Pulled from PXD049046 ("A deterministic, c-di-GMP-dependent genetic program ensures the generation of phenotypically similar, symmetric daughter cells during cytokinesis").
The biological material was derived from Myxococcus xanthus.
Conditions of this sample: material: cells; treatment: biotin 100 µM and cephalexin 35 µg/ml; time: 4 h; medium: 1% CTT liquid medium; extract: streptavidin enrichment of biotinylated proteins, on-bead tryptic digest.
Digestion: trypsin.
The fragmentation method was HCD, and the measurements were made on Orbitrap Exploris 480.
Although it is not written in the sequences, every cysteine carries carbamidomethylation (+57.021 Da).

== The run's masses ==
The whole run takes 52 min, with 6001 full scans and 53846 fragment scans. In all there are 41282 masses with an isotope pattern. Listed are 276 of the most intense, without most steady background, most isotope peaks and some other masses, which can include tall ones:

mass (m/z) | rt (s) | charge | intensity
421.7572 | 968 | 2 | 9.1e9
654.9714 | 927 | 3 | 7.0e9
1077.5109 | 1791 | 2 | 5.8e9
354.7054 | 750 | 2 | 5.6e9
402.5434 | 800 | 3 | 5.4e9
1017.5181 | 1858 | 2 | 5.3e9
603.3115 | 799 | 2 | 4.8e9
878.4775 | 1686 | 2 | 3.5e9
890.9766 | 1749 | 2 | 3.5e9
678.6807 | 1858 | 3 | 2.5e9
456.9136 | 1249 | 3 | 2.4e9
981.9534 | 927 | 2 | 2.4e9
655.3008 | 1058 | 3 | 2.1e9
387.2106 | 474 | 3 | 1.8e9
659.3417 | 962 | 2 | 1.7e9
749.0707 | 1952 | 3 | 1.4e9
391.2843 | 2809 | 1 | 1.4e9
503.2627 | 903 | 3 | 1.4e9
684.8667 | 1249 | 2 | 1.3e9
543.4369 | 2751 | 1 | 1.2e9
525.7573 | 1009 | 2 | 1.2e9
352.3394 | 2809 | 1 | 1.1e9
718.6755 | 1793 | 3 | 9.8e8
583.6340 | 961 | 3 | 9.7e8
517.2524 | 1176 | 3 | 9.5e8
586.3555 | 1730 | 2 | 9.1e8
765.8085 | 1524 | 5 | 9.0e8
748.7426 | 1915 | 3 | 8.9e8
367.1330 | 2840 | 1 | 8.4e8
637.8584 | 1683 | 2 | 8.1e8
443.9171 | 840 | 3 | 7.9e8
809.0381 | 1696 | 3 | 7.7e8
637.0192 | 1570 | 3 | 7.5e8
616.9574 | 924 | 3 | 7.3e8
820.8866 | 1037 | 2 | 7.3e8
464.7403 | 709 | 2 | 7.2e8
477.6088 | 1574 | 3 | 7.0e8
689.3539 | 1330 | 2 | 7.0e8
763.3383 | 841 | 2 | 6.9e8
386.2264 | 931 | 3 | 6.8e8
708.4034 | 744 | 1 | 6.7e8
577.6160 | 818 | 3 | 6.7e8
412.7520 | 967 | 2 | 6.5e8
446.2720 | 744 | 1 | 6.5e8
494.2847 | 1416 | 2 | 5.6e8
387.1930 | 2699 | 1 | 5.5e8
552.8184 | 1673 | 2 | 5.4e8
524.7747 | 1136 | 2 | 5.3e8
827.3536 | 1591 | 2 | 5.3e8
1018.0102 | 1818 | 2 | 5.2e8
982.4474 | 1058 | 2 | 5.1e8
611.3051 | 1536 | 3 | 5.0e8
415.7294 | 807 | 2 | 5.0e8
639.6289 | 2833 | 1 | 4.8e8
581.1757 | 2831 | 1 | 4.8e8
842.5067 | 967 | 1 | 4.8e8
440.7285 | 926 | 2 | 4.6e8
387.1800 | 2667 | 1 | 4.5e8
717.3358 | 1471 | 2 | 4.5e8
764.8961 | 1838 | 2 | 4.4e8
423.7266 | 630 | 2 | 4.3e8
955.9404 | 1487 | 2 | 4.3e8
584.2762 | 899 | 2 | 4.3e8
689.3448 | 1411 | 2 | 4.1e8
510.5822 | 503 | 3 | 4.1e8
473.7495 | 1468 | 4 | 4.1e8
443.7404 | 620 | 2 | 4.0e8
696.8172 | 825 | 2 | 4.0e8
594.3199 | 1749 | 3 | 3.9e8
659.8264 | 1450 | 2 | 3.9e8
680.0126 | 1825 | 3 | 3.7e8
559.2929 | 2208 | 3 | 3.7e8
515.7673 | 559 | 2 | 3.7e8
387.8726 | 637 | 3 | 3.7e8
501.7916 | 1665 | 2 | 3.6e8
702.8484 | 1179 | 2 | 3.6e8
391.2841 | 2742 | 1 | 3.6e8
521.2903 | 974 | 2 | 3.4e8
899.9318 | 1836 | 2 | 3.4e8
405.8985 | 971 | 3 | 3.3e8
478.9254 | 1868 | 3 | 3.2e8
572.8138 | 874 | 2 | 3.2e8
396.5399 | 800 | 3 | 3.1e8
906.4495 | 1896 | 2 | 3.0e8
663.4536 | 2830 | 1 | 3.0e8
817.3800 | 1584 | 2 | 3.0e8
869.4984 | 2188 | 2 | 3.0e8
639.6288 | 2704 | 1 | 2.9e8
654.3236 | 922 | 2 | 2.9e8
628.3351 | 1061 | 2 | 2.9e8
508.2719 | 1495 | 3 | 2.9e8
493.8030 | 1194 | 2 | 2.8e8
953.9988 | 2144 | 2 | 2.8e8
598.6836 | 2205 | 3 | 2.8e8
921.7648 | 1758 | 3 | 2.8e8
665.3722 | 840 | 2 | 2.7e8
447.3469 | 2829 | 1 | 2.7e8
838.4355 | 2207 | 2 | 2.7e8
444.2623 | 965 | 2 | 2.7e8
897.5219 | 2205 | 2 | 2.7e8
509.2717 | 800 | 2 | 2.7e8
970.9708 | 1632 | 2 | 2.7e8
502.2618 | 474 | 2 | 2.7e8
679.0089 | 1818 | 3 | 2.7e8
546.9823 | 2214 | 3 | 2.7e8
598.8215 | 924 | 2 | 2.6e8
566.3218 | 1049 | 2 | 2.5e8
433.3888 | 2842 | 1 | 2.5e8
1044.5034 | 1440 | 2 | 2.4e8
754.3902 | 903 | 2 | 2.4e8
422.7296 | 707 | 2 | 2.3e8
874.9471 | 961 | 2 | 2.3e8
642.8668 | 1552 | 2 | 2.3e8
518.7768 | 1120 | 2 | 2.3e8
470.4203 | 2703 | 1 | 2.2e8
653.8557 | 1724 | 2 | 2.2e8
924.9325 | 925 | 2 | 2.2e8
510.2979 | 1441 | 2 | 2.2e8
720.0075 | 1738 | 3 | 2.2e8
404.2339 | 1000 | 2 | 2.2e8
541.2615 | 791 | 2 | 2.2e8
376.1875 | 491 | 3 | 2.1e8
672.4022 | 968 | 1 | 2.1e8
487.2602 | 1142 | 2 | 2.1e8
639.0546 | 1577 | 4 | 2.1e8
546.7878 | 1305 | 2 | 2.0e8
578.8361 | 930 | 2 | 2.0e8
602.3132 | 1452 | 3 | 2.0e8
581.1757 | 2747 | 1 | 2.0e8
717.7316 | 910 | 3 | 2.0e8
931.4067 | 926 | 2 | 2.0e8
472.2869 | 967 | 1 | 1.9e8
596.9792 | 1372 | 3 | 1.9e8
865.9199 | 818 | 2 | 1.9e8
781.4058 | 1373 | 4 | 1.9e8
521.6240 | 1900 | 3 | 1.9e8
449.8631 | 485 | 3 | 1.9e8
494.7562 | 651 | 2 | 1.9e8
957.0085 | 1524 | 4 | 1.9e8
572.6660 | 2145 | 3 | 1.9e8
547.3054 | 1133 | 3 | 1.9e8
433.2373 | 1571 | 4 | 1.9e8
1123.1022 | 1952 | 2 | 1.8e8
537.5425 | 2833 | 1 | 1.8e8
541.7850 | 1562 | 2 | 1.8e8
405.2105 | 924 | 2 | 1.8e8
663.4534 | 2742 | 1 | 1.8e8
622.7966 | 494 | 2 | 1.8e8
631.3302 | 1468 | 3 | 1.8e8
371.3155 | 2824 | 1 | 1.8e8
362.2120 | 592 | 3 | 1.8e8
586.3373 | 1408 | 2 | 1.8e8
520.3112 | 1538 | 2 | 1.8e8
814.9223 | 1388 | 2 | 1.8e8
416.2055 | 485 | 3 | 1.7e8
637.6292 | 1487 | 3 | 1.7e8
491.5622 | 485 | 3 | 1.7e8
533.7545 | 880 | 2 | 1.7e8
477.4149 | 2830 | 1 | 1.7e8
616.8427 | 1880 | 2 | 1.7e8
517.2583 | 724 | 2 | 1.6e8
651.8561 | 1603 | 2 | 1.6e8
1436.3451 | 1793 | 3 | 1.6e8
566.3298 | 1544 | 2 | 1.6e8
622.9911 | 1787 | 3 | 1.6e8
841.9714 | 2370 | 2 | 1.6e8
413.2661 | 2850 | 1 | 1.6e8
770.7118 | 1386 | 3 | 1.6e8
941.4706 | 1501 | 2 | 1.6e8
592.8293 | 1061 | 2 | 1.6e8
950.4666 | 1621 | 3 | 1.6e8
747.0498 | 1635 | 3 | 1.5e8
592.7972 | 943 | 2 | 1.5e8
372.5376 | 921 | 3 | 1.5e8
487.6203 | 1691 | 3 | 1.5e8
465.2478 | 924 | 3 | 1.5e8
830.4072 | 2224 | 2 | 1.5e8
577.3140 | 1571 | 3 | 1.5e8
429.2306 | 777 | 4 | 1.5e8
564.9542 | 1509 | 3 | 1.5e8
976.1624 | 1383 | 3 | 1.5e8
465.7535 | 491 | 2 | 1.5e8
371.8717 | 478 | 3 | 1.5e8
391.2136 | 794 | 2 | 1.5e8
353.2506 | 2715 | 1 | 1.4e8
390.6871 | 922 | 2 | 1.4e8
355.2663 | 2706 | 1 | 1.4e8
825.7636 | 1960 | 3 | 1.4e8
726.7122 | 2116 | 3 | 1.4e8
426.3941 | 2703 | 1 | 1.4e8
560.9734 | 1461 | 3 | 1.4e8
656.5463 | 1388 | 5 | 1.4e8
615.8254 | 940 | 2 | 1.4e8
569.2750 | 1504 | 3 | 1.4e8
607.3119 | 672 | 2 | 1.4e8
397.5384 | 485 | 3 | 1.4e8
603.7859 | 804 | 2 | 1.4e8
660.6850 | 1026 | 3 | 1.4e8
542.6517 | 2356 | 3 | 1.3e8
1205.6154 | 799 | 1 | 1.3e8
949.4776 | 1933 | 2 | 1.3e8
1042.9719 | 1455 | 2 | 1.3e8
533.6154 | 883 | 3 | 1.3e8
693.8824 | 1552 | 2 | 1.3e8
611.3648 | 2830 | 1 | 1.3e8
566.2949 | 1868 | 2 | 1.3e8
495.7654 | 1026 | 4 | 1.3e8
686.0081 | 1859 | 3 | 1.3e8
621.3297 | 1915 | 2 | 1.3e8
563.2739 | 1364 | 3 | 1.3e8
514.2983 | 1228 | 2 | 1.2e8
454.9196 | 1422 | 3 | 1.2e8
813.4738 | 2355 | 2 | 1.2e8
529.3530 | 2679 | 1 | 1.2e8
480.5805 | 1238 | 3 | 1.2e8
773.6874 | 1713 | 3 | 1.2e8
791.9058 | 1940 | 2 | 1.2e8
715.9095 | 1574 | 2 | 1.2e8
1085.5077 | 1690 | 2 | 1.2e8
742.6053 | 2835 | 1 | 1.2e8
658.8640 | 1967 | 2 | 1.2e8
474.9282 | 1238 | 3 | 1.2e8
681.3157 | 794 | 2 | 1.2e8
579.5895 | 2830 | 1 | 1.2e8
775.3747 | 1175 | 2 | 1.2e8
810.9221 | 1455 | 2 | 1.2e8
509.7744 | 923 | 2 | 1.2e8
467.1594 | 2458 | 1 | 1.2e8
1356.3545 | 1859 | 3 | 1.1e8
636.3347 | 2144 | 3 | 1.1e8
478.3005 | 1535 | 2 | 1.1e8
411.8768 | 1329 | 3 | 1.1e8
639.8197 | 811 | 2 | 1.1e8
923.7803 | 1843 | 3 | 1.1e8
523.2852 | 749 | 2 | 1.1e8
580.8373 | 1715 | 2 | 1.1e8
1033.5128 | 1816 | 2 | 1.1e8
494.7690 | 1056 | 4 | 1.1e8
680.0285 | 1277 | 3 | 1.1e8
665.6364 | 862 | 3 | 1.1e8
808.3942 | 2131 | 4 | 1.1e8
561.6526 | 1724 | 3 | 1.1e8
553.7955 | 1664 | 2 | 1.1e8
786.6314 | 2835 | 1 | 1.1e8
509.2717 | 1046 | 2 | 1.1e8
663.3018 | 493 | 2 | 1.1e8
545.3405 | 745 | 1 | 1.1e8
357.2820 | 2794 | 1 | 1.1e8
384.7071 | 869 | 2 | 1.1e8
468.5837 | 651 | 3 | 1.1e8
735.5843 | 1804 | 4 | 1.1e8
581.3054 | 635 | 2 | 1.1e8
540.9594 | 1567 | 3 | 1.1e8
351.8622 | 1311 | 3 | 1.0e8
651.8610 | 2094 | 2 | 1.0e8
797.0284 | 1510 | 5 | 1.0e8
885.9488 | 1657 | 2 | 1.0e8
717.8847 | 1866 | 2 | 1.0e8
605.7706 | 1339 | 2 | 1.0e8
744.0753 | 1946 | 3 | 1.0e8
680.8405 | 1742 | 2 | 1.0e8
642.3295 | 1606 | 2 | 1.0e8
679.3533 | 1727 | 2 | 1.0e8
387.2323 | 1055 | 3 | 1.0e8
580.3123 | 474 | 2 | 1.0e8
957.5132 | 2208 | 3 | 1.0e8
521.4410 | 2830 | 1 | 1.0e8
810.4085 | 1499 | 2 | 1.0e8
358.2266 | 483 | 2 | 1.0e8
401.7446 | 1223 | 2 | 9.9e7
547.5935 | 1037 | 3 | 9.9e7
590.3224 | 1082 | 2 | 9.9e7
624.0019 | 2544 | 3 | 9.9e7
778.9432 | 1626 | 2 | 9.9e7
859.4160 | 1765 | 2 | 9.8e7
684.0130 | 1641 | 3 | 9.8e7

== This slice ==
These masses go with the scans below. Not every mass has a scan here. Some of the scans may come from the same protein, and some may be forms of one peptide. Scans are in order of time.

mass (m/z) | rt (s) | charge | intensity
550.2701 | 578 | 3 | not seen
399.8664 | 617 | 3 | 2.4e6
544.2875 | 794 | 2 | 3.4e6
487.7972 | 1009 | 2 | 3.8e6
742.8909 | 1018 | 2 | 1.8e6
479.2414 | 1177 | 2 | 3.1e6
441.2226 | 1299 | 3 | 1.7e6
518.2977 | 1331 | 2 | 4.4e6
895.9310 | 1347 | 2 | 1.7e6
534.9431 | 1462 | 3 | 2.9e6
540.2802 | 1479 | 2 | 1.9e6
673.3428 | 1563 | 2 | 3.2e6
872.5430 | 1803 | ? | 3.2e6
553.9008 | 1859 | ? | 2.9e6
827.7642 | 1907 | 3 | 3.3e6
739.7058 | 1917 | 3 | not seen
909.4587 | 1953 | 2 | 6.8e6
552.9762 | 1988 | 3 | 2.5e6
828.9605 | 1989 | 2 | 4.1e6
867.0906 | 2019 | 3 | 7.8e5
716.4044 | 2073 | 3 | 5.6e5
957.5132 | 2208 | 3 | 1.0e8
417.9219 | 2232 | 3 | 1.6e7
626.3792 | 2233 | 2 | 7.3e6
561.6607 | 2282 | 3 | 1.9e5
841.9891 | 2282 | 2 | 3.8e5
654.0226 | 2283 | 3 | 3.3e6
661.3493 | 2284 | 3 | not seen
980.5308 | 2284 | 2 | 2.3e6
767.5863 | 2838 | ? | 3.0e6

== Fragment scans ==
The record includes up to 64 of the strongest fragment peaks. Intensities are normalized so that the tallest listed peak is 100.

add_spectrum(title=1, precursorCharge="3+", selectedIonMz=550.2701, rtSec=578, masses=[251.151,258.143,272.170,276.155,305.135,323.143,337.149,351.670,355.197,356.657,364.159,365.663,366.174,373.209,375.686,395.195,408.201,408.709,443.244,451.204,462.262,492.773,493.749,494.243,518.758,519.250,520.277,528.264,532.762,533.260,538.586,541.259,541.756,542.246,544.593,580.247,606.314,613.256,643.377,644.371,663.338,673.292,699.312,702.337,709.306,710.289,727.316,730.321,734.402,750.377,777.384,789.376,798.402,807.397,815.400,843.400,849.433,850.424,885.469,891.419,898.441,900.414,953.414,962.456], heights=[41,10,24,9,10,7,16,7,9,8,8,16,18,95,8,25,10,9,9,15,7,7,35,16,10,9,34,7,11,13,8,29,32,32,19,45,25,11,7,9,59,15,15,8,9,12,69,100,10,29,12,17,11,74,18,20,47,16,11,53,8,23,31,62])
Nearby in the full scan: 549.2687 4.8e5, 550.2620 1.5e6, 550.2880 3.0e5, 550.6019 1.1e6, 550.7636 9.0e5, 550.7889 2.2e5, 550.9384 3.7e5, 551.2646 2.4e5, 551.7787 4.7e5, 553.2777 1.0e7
Peak assignments: none
Sequence: unassigned
A peptide near this m/z would explain some peaks: HANQEFPEK [z=2] - 276.155 y2, 373.209 y3, 451.204 b4, 520.277 y4, 580.247 b5, 727.316 b6, 891.419 y7, 953.414 b8, 962.456 y8

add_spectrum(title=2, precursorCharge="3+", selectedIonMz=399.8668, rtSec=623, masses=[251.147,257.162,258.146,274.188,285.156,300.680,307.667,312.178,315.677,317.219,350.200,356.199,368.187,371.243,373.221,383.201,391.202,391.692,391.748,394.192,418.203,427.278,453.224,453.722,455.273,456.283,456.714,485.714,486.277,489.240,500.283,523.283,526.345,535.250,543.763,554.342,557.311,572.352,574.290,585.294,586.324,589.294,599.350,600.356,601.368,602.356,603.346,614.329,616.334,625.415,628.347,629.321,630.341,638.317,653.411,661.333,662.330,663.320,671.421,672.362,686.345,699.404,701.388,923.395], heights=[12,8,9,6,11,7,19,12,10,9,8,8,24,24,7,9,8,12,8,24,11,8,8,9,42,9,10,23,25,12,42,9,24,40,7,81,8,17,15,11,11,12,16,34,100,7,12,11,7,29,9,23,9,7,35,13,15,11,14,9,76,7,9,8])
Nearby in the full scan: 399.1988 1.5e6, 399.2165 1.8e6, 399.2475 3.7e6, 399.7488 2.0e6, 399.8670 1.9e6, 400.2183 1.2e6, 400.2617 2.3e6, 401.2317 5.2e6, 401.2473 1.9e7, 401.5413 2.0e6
Peak assignments: none
Sequence: unknown

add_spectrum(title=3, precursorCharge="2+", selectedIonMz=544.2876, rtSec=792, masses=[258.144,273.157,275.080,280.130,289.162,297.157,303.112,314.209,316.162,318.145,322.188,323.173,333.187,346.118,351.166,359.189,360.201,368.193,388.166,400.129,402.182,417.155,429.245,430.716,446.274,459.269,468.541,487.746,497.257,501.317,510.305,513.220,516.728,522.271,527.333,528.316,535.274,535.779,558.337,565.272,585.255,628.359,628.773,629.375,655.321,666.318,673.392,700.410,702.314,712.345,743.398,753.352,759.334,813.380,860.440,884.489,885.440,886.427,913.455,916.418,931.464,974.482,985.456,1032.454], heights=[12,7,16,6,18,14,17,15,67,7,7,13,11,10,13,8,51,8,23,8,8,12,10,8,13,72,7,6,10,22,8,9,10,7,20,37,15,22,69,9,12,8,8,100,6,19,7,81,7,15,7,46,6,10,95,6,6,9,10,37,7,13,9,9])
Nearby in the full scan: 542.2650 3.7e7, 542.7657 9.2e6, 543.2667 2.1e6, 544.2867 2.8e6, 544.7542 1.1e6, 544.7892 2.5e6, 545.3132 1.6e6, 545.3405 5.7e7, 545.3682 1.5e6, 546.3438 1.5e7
Peak assignments: 275.080 internal NC, 289.162 y3, 303.112 internal CAA, 346.118 internal NCA, 360.201 y4, 388.166 b3, 402.182 internal CAAV, 417.155 internal NCAA, 459.269 y5, 487.746 y10 2+, 535.779 prec-NH3 2+, 558.337 y6, 629.375 y7, 700.410 y8, 860.440 y9, 913.455 b10, 974.482 y10
Sequence: LNCAAVVAGGR (prob. 99%)
Protein: Glutamine-dependent NAD(+) synthetase (nadE, Q84FA9)

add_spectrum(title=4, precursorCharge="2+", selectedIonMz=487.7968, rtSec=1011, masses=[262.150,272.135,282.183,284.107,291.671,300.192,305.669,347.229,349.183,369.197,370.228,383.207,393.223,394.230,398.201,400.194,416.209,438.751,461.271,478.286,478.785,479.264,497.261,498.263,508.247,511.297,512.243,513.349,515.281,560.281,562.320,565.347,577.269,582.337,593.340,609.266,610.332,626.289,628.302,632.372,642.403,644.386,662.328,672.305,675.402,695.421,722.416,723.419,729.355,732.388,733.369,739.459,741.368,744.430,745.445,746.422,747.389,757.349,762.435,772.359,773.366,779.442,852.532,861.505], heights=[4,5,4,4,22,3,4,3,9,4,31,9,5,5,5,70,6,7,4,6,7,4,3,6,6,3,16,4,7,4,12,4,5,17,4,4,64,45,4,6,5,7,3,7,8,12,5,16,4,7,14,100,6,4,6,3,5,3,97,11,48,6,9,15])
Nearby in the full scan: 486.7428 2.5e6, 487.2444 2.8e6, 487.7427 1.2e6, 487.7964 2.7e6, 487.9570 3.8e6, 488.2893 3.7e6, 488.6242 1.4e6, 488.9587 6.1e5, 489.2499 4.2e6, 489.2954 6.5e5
Peak assignments: 282.183 b3-H2O, 300.192 b3, 347.229 y3, 461.271 y4, 562.320 y5, 675.402 y6, 744.430 y7-H2O, 762.435 y7, 861.505 y8
Sequence: IVSITNVTK (prob. 99%)
Protein: ABC transporter, ATP-binding protein (MXAN_2430, Q1D9M3)

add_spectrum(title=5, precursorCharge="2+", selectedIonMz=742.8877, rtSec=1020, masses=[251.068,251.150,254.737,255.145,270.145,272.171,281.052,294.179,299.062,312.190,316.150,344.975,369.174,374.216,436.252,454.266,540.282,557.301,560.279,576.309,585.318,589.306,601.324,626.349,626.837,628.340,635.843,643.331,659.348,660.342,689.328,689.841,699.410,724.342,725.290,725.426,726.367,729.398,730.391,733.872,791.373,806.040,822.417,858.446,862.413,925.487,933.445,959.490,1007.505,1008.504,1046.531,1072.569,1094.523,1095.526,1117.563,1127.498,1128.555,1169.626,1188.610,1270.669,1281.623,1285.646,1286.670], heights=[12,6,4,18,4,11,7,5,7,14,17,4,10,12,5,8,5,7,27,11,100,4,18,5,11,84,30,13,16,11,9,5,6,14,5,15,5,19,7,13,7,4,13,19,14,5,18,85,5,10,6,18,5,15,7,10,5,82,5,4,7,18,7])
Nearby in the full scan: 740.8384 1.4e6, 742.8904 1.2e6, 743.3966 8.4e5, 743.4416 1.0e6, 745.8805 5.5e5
Peak assignments: 294.179 internal TPI-H2O, 312.190 internal TPI, 316.150 b3, 374.216 y3, 576.309 y10-H2O 2+, 585.318 y10 2+, 626.837 y11-H2O 2+, 635.843 y11 2+, 729.398 y6, 733.872 prec-H2O 2+, 858.446 y7, 959.490 y8, 1072.569 y9, 1094.523 b10-NH3, 1169.626 y10, 1270.669 y11
Sequence: DVTPITEQNIQAR (prob. 99%)
Protein: Glutamine-dependent NAD(+) synthetase (nadE, Q84FA9)

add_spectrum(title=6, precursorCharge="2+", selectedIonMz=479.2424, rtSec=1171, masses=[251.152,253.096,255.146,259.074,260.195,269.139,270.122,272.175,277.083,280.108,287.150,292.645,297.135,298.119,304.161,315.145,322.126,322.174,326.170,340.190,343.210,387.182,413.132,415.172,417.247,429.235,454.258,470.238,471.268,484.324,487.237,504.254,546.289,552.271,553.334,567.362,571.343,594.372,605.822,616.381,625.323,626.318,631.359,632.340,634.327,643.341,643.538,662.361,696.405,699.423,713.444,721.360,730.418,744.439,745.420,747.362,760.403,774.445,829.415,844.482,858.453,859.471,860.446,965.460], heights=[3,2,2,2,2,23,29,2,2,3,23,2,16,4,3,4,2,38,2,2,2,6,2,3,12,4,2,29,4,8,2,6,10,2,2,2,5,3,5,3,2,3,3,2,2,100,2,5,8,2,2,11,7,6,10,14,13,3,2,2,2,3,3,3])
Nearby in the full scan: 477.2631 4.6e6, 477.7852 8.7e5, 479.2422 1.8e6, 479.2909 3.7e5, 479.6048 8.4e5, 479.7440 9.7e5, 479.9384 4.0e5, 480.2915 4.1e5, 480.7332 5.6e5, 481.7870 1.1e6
Peak assignments: 287.150 a2, 297.135 b2-H2O, 298.119 b2-NH3, 304.161 y2, 315.145 b2, 322.174 y5 2+, 417.247 y3, 470.238 prec-H2O 2+, 546.289 y4, 626.318 y5-NH3, 643.341 y5, 829.415 y6
Sequence: QWPELER (prob. 99%)
Protein: Glutamine-dependent NAD(+) synthetase (nadE, Q84FA9)
Another precursor seems to contribute: NFKNPLSYQAPR [z=3] - 343.210 y3, 471.268 y4, 504.254 b4, 634.327 y5, 721.360 y6

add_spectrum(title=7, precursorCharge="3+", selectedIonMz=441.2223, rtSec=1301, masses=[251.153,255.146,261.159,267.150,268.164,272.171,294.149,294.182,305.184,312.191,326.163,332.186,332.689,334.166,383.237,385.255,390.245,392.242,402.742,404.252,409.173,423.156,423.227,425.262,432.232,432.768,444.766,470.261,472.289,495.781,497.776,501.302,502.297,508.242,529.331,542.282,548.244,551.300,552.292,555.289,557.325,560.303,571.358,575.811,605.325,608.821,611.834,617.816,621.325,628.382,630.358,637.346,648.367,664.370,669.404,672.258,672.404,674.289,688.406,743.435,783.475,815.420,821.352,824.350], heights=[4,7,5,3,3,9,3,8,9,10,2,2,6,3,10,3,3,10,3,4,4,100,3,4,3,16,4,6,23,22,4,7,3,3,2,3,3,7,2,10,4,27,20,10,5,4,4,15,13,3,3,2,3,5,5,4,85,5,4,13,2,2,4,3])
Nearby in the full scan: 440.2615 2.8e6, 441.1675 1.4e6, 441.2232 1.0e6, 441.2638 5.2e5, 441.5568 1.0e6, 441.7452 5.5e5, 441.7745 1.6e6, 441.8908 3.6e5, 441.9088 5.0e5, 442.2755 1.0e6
Peak assignments: 251.153 y5 2+, 305.184 y3, 402.742 y7 2+, 404.252 y4, 495.781 y8 2+, 501.302 y5, 551.300 y9-H2O 2+, 560.303 y9 2+, 608.821 y10-H2O 2+, 617.816 y10 2+, 630.358 y6-H2O, 648.367 y6, 674.289 b5, 821.352 b6
Sequence: SDEWRFPVGTK (prob. 99%)
Protein: Lipoprotein (MXAN_6225, Q1CZ17)

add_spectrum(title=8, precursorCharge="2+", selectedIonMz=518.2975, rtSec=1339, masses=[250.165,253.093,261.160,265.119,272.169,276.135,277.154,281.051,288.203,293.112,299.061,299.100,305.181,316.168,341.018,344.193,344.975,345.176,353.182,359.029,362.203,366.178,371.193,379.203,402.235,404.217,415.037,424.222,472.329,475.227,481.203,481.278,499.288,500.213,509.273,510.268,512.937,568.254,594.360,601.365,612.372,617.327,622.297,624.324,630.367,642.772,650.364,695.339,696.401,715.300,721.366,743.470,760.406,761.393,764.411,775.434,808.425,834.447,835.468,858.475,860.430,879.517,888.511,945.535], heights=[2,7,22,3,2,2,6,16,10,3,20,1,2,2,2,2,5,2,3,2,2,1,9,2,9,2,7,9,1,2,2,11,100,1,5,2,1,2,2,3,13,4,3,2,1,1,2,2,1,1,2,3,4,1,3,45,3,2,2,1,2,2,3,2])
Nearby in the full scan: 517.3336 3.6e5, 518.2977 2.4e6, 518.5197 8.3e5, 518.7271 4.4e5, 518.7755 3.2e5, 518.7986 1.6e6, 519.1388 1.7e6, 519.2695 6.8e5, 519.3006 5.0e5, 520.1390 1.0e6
Peak assignments: 261.160 b2, 277.154 internal IY, 305.181 y3, 353.182 internal PPGT, 402.235 y4, 424.222 b3, 481.278 y5-H2O, 499.288 y5, 594.360 y6-H2O, 612.372 y6, 775.434 y7, 888.511 y8
Sequence: FIYLPPGTK (prob. 99%)
Protein: Lipoprotein (MXAN_6225, Q1CZ17)
Another precursor seems to contribute: DHLDYHKDMEDYFQSK [z=4] - 253.093 b2, 362.203 y3, 366.178 b3, 481.203 b4, 509.273 y4

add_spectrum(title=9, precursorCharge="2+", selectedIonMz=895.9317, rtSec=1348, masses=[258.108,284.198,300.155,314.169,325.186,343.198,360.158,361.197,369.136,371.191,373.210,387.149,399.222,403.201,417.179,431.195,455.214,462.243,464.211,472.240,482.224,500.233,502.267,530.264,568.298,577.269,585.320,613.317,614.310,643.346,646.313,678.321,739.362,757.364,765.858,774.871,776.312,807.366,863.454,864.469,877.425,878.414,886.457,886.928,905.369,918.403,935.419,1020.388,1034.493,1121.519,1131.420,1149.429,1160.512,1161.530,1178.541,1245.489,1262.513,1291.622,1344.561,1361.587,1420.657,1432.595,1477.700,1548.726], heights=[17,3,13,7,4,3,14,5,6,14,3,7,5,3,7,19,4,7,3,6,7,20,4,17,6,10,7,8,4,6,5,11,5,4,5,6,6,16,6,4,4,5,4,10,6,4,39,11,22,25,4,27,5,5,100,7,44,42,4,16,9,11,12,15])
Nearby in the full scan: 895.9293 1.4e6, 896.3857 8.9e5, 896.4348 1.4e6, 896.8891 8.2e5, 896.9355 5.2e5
Peak assignments: 258.108 internal QE, 300.155 internal GEL, 314.169 b3, 343.198 a4, 361.197 y2, 371.191 b4, 387.149 internal EAGE, 462.243 y3, 472.240 a5, 482.224 b5-H2O, 500.233 b5, 577.269 y4, 585.320 a6, 613.317 b6, 646.313 y11 2+, 678.321 y5, 739.362 y13 2+, 757.364 b8, 765.858 y14-H2O 2+, 774.871 y14 2+, 807.366 y6, 886.928 prec-H2O 2+, 918.403 y7-NH3, 935.419 y7, 1034.493 y8, 1121.519 y9, 1160.512 y10-H2O, 1161.530 y10-NH3, 1178.541 y10, 1291.622 y11, 1420.657 y12, 1477.700 y13, 1548.726 y14
Sequence: LEAGELGSVQETDTWR (prob. 99%)
Protein: Lipoprotein (MXAN_6225, Q1CZ17)

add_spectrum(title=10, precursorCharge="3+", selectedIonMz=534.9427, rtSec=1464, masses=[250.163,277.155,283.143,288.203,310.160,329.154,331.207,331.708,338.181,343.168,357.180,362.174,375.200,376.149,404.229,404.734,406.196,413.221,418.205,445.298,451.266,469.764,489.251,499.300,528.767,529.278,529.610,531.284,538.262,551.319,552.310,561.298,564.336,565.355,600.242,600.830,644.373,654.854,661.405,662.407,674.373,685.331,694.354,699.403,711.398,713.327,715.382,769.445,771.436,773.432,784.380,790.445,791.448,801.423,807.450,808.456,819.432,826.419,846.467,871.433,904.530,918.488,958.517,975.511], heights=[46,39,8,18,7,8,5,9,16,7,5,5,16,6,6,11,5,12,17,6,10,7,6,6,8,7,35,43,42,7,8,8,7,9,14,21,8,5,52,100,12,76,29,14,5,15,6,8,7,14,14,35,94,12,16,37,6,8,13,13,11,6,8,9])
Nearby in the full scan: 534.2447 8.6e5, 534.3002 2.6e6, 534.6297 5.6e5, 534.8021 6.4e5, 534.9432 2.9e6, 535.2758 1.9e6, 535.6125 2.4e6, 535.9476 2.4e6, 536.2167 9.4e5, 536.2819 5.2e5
Peak assignments: 343.168 y5 2+, 375.200 y3, 538.262 y4, 551.319 b5-H2O, 552.310 b5-NH3, 685.331 y5, 801.423 b7-H2O, 819.432 b7, 871.433 y7, 918.488 b8
Sequence: EKLPTYSVFYEAR (prob. 90%)
Protein: Glutamine-dependent NAD(+) synthetase (nadE, Q84FA9)
Another precursor seems to contribute: YIEPLLYR [z=2] - 277.155 b2, 338.181 y2, 406.196 b3, 451.266 y3, 661.405 y5, 790.445 y6

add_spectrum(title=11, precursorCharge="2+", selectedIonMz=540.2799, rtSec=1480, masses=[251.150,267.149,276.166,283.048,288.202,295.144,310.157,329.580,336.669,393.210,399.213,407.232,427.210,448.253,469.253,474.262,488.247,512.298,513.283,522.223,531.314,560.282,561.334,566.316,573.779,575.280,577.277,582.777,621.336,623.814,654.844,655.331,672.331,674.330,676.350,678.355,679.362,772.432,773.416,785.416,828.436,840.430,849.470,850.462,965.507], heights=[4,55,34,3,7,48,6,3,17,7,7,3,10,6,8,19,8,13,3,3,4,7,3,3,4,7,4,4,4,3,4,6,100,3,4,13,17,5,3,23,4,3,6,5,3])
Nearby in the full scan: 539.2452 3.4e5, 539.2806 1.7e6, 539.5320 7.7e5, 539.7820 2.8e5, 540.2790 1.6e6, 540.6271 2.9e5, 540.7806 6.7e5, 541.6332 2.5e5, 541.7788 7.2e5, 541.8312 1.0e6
Peak assignments: 267.149 a2, 276.166 y2, 295.144 b2, 336.669 y6 2+, 393.210 y7 2+, 488.247 y4, 575.280 y5, 672.331 y6, 785.416 y7
Sequence: FFLPSPDTR (prob. 99%)
Protein: Glutamine-dependent NAD(+) synthetase (nadE, Q84FA9)

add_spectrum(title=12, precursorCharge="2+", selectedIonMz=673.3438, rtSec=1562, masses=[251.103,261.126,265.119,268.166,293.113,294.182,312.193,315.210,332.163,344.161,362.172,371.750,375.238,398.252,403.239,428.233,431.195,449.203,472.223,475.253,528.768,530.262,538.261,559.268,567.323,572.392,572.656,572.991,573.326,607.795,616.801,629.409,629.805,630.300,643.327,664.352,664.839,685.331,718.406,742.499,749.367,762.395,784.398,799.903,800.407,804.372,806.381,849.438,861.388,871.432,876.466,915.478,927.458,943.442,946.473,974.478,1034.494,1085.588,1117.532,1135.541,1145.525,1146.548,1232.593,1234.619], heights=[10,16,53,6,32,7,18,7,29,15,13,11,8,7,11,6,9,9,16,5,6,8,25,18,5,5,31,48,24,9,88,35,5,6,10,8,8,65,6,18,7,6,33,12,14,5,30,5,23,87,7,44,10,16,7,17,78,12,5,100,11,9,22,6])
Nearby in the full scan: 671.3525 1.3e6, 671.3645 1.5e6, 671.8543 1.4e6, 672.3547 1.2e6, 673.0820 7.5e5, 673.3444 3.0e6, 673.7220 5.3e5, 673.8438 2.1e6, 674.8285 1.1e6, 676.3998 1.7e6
Relative to scan 10, the neutral mass is about 257.13 Da lighter. Shared peaks include that scan's y4, y5 and y7.
Peak assignments: 251.103 internal YS, 265.119 internal TY, 293.113 internal YE, 294.182 b3-H2O, 312.193 b3, 344.161 internal PTY-H2O, 362.172 internal PTY, 449.203 internal PTYS, 475.253 b4, 538.261 y4, 559.268 y9-H2O 2+, 607.795 y10-H2O 2+, 616.801 y10 2+, 685.331 y5, 784.398 y6, 871.432 y7, 1034.494 y8, 1117.532 y9-H2O, 1135.541 y9, 1232.593 y10
Sequence: LPTYSVFYEAR (prob. 99%)
Protein: Glutamine-dependent NAD(+) synthetase (nadE, Q84FA9)

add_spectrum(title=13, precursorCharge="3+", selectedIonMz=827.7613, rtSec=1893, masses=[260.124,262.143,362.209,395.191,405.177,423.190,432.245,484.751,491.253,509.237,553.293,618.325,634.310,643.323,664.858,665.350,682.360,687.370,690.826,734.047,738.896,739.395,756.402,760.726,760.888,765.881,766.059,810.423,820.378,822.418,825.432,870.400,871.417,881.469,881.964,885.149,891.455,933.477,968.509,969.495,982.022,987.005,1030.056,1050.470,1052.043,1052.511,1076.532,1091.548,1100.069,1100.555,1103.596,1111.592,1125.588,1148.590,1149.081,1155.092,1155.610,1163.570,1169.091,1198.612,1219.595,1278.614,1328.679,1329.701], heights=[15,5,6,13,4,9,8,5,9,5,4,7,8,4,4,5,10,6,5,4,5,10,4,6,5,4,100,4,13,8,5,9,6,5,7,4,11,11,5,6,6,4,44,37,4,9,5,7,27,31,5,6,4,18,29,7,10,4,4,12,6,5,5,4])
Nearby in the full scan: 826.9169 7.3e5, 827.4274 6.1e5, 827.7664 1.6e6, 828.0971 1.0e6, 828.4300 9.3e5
Peak assignments: 262.143 y2, 432.245 y4, 634.310 y6, 665.350 y12 2+, 734.047 y19 3+, 820.378 y7, 933.477 y8, 1052.043 y18 2+, 1091.548 y19-H2O 2+, 1100.555 y19 2+, 1149.081 y20 2+, 1329.701 y12
Sequence: AIPPEVRPYEPGLQ[Deamidated]LWSDGLDK (prob. 20%); AIPPEVRPYEPGLQLWSDGLDK isolated at M+1 (prob. 10%)
Protein: Lipoprotein (MXAN_6225, Q1CZ17), if the peptide is right

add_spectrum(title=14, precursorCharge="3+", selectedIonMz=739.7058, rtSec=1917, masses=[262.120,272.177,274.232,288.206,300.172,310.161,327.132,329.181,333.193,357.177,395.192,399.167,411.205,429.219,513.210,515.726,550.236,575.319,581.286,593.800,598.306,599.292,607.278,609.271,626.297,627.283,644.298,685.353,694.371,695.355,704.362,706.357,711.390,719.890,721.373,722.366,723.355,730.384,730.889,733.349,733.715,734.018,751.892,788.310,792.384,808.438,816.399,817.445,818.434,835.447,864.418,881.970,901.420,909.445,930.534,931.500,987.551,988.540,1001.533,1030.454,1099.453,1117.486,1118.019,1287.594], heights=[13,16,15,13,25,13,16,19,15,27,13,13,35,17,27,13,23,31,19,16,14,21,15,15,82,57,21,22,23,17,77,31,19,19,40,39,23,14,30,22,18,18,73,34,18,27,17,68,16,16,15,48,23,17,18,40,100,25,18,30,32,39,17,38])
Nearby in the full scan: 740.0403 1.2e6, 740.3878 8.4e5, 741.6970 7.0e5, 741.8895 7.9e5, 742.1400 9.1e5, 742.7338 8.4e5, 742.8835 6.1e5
Peak assignments: 288.206 y2, 515.726 b10 2+, 550.236 b11-H2O 2+, 575.319 y5, 607.278 b12-NH3 2+, 644.298 b13 2+, 704.362 y6, 733.715 prec-H2O 3+, 788.310 b8, 808.438 y15 2+, 817.445 y7, 901.420 b9, 930.534 y8, 987.551 y9, 1030.454 b10, 1117.486 b11, 1287.594 b13
Sequence: DAGRSDADLESLGLIEESALR (prob. 99%)
Protein: histidine kinase (hsfB, Q93Q40)

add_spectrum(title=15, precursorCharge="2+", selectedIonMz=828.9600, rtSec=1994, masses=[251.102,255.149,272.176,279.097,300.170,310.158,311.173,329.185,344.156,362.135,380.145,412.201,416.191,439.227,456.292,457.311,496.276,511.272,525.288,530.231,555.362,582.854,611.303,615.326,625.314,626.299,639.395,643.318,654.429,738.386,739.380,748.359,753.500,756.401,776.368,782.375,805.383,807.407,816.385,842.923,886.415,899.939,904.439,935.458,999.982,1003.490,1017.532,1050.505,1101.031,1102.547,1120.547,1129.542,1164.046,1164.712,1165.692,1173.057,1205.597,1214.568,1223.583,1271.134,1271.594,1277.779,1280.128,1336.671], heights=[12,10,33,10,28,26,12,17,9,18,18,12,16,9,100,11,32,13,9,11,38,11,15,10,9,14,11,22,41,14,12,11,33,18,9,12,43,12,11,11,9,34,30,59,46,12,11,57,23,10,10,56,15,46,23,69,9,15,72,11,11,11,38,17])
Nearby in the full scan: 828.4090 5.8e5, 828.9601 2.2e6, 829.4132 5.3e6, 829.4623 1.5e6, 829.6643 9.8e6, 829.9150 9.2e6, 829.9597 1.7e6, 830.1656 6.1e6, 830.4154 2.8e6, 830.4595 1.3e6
Peak assignments: 251.102 a2, 279.097 b2, 362.135 b3-H2O, 380.145 b3, 456.292 y4, 511.272 internal GK[Biotin]V, 525.288 internal LGK[Biotin], 555.362 y5, 582.854 y9 2+, 639.395 y10 2+, 654.429 y6, 753.500 y7, 886.415 b6-H2O, 904.439 b6, 1003.490 b7, 1102.547 b8, 1164.712 y9, 1277.779 y10
Sequence: DYTLGK[Biotin]VVVPALR (prob. 90%)
Protein: ABC transporter, ATP-binding protein (MXAN_2430, Q1D9M3)

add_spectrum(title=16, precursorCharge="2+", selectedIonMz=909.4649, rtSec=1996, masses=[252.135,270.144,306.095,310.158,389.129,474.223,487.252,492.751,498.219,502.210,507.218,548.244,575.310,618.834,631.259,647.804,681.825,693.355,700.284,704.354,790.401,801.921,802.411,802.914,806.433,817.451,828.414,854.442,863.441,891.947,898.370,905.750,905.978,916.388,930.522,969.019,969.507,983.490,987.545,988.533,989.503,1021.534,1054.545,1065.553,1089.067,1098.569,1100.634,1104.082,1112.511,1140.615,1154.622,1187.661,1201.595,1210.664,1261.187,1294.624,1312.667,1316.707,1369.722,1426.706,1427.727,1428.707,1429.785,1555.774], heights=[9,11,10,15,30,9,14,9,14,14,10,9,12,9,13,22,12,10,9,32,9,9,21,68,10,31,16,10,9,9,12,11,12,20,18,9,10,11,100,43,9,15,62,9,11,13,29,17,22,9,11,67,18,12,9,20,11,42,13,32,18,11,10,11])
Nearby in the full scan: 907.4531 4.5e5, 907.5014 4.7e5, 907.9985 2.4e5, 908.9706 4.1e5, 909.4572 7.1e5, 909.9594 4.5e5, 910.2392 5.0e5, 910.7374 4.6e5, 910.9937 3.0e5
Relative to scan 14, this peptide measures about 399.18 Da lighter. Shared peaks include that scan's y5, y6, y7, y8 and y9. Moved by the same mass: that scan's b8 to 389.129 (b4 here), b10 to 631.259 (b6 here).
Peak assignments: 389.129 b4, 502.210 b5, 575.310 y5, 631.259 b6, 700.284 b7-H2O, 704.354 y6, 817.451 y7, 930.522 y8, 987.545 y9, 1100.634 y10, 1187.661 y11, 1316.707 y12, 1429.785 y13
Sequence: SDADLESLGLIEESALR (prob. 90%)
Protein: histidine kinase (hsfB, Q93Q40)

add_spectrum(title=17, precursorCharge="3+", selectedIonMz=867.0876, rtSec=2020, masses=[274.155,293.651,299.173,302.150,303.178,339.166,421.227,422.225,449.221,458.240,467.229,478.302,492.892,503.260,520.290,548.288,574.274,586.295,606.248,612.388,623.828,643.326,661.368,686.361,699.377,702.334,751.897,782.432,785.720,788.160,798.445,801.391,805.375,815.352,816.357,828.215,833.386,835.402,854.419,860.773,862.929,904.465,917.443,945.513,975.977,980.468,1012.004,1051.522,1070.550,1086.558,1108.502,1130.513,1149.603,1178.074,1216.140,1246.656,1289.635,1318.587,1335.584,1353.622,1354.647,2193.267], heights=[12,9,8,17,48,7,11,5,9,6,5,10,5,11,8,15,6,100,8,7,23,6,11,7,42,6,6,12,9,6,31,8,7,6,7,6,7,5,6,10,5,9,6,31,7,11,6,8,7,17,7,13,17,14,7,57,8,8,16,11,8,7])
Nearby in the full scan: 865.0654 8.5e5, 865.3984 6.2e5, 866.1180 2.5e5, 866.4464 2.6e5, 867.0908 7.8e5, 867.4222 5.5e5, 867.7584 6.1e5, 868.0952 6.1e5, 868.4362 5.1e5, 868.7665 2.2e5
Peak assignments: 293.651 y5 2+, 299.173 b3, 302.150 internal PGF, 303.178 y2, 339.166 b4-NH3, 503.260 b5, 548.288 internal PGFFV, 586.295 y5, 623.828 y11 2+, 661.368 internal PGFFVI, 699.377 y6, 798.445 y7, 816.357 b8-NH3, 833.386 b8, 945.513 y8, 1108.502 b10, 1149.603 y10, 1246.656 y11, 1335.584 b13-H2O
Sequence: QVAGFSQDFQGSTPGFFVIPADQR (prob. 90%)
Protein: Uncharacterized protein (BHS09_29375, A0AAE6G4X3)

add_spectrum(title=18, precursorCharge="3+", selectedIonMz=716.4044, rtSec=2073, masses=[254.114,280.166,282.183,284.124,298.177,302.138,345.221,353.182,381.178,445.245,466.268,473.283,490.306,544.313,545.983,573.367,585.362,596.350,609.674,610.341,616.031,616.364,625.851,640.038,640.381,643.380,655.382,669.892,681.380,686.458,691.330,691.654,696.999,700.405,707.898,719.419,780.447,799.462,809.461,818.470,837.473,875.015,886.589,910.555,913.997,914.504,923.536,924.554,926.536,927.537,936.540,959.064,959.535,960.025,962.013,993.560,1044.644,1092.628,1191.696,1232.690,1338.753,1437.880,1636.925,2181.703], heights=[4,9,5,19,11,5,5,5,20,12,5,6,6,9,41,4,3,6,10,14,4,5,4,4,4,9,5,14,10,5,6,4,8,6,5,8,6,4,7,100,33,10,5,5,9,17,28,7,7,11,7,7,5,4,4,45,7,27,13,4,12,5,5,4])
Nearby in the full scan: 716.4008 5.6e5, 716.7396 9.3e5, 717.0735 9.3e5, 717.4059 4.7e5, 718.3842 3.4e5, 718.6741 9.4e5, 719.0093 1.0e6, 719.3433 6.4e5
Peak assignments: 280.166 internal PTV-H2O, 282.183 internal APL, 284.124 b3-H2O, 298.177 internal PTV, 302.138 b3, 345.221 y3, 381.178 b4-H2O, 445.245 internal PTVF, 473.283 y4, 544.313 internal PTVFV, 596.350 y12 2+, 610.341 y5, 616.031 y18 3+, 616.364 y18 3+ M+1, 643.380 internal PTVFVV, 655.382 internal PLPTVF, 669.892 y13 2+, 681.380 y6, 719.419 y14 2+, 780.447 y7, 809.461 y16-H2O 2+, 818.470 y16 2+, 837.473 y8, 875.015 y17 2+, 923.536 y18 2+, 936.540 y9, 959.064 y19 2+, 993.560 y10, 1092.628 y11, 1191.696 y12, 1338.753 y13
Sequence: ETAPLPTVFVVGVGVAHQGLR (prob. 99%)
Protein: Glutamine-dependent NAD(+) synthetase (nadE, Q84FA9)

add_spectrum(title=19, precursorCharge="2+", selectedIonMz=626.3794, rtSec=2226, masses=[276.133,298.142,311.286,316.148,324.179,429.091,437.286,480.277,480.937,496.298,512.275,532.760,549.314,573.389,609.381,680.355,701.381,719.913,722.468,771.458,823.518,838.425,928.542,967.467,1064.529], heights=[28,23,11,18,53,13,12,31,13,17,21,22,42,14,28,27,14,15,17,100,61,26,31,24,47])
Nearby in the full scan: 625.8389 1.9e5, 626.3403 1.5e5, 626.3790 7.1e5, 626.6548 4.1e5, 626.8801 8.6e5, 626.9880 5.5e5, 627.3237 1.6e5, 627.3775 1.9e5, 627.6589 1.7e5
Peak assignments: 298.142 b3-H2O, 316.148 b3, 496.298 y4, 512.275 b5-H2O, 609.381 y5, 722.468 y6, 823.518 y7
Sequence: DSLLTLLIAHR (prob. 90%)
Protein: Glutamine-dependent NAD(+) synthetase (nadE, Q84FA9)
Another precursor seems to contribute: ELLVMDLPESAMFVQR [z=3] - 549.314 y4, 680.355 y5, 838.425 y7, 967.467 y8

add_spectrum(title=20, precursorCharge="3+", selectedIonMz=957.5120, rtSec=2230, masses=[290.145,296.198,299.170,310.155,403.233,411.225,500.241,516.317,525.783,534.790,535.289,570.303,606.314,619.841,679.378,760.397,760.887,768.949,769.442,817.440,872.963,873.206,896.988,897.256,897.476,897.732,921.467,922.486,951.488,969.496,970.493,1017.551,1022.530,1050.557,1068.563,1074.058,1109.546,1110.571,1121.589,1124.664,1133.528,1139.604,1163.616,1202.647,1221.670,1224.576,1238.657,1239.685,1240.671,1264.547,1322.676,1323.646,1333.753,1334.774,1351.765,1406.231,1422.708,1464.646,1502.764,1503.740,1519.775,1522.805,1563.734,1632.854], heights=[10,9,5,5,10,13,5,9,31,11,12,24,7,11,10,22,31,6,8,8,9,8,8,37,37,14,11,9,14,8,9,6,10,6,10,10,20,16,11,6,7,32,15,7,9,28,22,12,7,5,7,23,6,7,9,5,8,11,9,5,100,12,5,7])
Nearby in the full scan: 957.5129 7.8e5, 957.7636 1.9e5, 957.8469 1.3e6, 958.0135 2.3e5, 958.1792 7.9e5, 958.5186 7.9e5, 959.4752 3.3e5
Peak assignments: none
Sequence: no reliable match

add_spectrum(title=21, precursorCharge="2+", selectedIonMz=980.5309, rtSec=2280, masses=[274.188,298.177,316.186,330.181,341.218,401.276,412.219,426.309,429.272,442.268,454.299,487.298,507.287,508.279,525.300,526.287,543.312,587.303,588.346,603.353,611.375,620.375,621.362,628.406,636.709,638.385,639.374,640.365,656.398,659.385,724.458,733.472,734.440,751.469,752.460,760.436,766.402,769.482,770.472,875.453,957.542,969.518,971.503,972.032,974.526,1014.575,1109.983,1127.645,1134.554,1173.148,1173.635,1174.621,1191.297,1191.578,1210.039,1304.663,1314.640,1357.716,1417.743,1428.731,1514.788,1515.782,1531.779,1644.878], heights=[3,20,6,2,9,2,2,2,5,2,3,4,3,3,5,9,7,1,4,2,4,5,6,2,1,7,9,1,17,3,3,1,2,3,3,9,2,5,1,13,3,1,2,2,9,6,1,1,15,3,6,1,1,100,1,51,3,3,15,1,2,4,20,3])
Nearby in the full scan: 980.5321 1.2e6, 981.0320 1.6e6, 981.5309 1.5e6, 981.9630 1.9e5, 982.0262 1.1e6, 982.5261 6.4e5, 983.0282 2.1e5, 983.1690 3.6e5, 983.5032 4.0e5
Peak assignments: 274.188 y2, 298.177 b3-H2O, 316.186 b3, 341.218 internal LLN, 401.276 a4, 429.272 b4, 442.268 internal TLLN, 454.299 internal LLNL, 487.298 y5, 525.300 b5-H2O, 526.287 b5-NH3, 543.312 b5, 588.346 y6, 628.406 a6, 638.385 b6-H2O, 639.374 b6-NH3, 656.398 b6, 659.385 y7, 751.469 b7-H2O, 752.460 b7-NH3, 760.436 y8, 766.402 y15 2+, 769.482 b7, 875.453 y9, 969.518 b9-NH3, 972.032 prec-NH3 2+, 974.526 y10, 1134.554 y11, 1191.578 y12, 1304.663 y13, 1417.743 y14, 1514.788 y15-NH3, 1531.779 y15, 1644.878 y16
Sequence: TTLLNLIGCVDTATGGVVR (prob. 99%)
Protein: ABC transporter, ATP-binding protein (MXAN_2430, Q1D9M3)

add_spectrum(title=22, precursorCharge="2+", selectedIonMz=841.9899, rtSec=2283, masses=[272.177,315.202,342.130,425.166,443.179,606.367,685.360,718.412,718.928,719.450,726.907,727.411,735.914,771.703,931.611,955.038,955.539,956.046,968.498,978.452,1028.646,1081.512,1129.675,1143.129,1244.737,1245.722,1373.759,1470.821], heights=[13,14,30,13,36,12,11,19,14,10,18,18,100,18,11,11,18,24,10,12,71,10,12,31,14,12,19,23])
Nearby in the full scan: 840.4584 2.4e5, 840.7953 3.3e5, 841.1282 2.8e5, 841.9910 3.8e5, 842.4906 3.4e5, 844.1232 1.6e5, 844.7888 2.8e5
Peak assignments: 342.130 internal PED, 443.179 internal PEDT, 606.367 y5, 719.450 y6, 726.907 y13-H2O 2+, 727.411 y13-NH3 2+, 735.914 y13 2+, 931.611 y8, 1028.646 y9, 1244.737 y11, 1373.759 y12, 1470.821 y13
Sequence: LVPEDTPVLLAFQLK (prob. 99%)
Protein: Uncharacterized protein (HNV28_31050, A0A7Y4INW2)

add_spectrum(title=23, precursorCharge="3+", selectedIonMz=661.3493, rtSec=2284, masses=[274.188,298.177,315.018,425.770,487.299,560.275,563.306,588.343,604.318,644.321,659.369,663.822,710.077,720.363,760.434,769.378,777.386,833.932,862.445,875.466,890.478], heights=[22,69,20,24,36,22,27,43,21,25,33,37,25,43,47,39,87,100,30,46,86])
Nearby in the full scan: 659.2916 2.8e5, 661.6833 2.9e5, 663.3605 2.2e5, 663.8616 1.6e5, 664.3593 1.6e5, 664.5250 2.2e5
Relative to scan 21, this peptide measures about 21.98 Da heavier. Shared peaks include scan 21's y2, y5, y6 and y8. Shifted by that mass, divided by the ion's charge: scan 21's y15 2+ to 777.386.
Peak assignments: 274.188 y2, 298.177 b3-H2O, 487.299 y5, 588.343 y6, 663.822 y13 2+, 720.363 y14 2+, 760.434 y8, 777.386 y15 2+, 833.932 y16 2+, 890.478 y17 2+
Sequence: TTLLNLIGCVDTATGGVVR and a sodium ion in place of a proton (+21.982 Da), position not fixed by the fragments (prob. 90%)
Protein: ABC transporter, ATP-binding protein (MXAN_2430, Q1D9M3)

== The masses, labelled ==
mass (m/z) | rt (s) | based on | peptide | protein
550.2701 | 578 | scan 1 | unassigned | -
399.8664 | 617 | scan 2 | unassigned | -
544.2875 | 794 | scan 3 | LNCAAVVAGGR | nadE
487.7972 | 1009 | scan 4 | IVSITNVTK | ABC transporter, ATP-binding protein (Q1D9M3)
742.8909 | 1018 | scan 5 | DVTPITEQNIQAR | nadE
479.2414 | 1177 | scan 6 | QWPELER | nadE
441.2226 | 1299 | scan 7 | SDEWRFPVGTK | Lipoprotein (Q1CZ17)
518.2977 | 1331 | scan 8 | FIYLPPGTK | Lipoprotein (Q1CZ17)
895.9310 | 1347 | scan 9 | LEAGELGSVQETDTWR | Lipoprotein (Q1CZ17)
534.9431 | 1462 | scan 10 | EKLPTYSVFYEAR | nadE
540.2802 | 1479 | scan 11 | FFLPSPDTR | nadE
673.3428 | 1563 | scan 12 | LPTYSVFYEAR | nadE
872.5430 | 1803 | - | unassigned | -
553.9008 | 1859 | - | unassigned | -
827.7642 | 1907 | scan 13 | AIPPEVRPYEPGLQ[Deamidated]LWSDGLDK (only a guess) | Lipoprotein (Q1CZ17), if the peptide is right
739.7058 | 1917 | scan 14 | DAGRSDADLESLGLIEESALR | hsfB
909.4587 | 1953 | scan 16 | SDADLESLGLIEESALR | hsfB
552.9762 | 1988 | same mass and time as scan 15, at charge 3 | DYTLGK[Biotin]VVVPALR | ABC transporter, ATP-binding protein (Q1D9M3)
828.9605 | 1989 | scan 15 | DYTLGK[Biotin]VVVPALR | ABC transporter, ATP-binding protein (Q1D9M3)
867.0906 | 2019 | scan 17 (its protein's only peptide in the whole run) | QVAGFSQDFQGSTPGFFVIPADQR | Uncharacterized protein (A0AAE6G4X3) (rests on one peptide)
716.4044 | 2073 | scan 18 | ETAPLPTVFVVGVGVAHQGLR | nadE
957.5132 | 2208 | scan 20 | unassigned | -
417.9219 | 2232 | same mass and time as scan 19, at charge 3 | DSLLTLLIAHR | nadE
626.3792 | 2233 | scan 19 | DSLLTLLIAHR | nadE
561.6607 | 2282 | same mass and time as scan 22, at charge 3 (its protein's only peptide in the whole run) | LVPEDTPVLLAFQLK | Uncharacterized protein (A0A7Y4INW2) (rests on one peptide)
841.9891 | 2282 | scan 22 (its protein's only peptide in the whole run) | LVPEDTPVLLAFQLK | Uncharacterized protein (A0A7Y4INW2) (rests on one peptide)
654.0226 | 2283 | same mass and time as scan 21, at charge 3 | TTLLNLIGCVDTATGGVVR | ABC transporter, ATP-binding protein (Q1D9M3)
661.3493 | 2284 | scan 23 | TTLLNLIGCVDTATGGVVR plus a sodium ion in place of a proton (+21.982 Da), site not determined | ABC transporter, ATP-binding protein (Q1D9M3)
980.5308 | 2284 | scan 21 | TTLLNLIGCVDTATGGVVR | ABC transporter, ATP-binding protein (Q1D9M3)
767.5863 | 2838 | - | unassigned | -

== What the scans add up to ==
- Scans 3, 5, 6, 10, 11, 12, 18 and 19: 8 peptides of Glutamine-dependent NAD(+) synthetase (nadE, Q84FA9). These scans cover residues 65-71, 75-106, 114-126, 311-319, 360-370 and 437-449 of its 630 residues.
- Scans 4, 15, 21 and 23: 3 peptides of ABC transporter, ATP-binding protein (MXAN_2430, Q1D9M3). These scans cover residues 10-31 and 54-72 of its 247 residues.
- Scans 7, 8 and 9: 3 peptides of Lipoprotein (MXAN_6225, Q1CZ17). These scans cover residues 107-115, 121-131 and 281-296 of its 370 residues. Scan 13 may belong here too.
- Scans 14 and 16: 2 peptides of histidine kinase (hsfB, Q93Q40). These scans cover residues 331-351 of its 527 residues.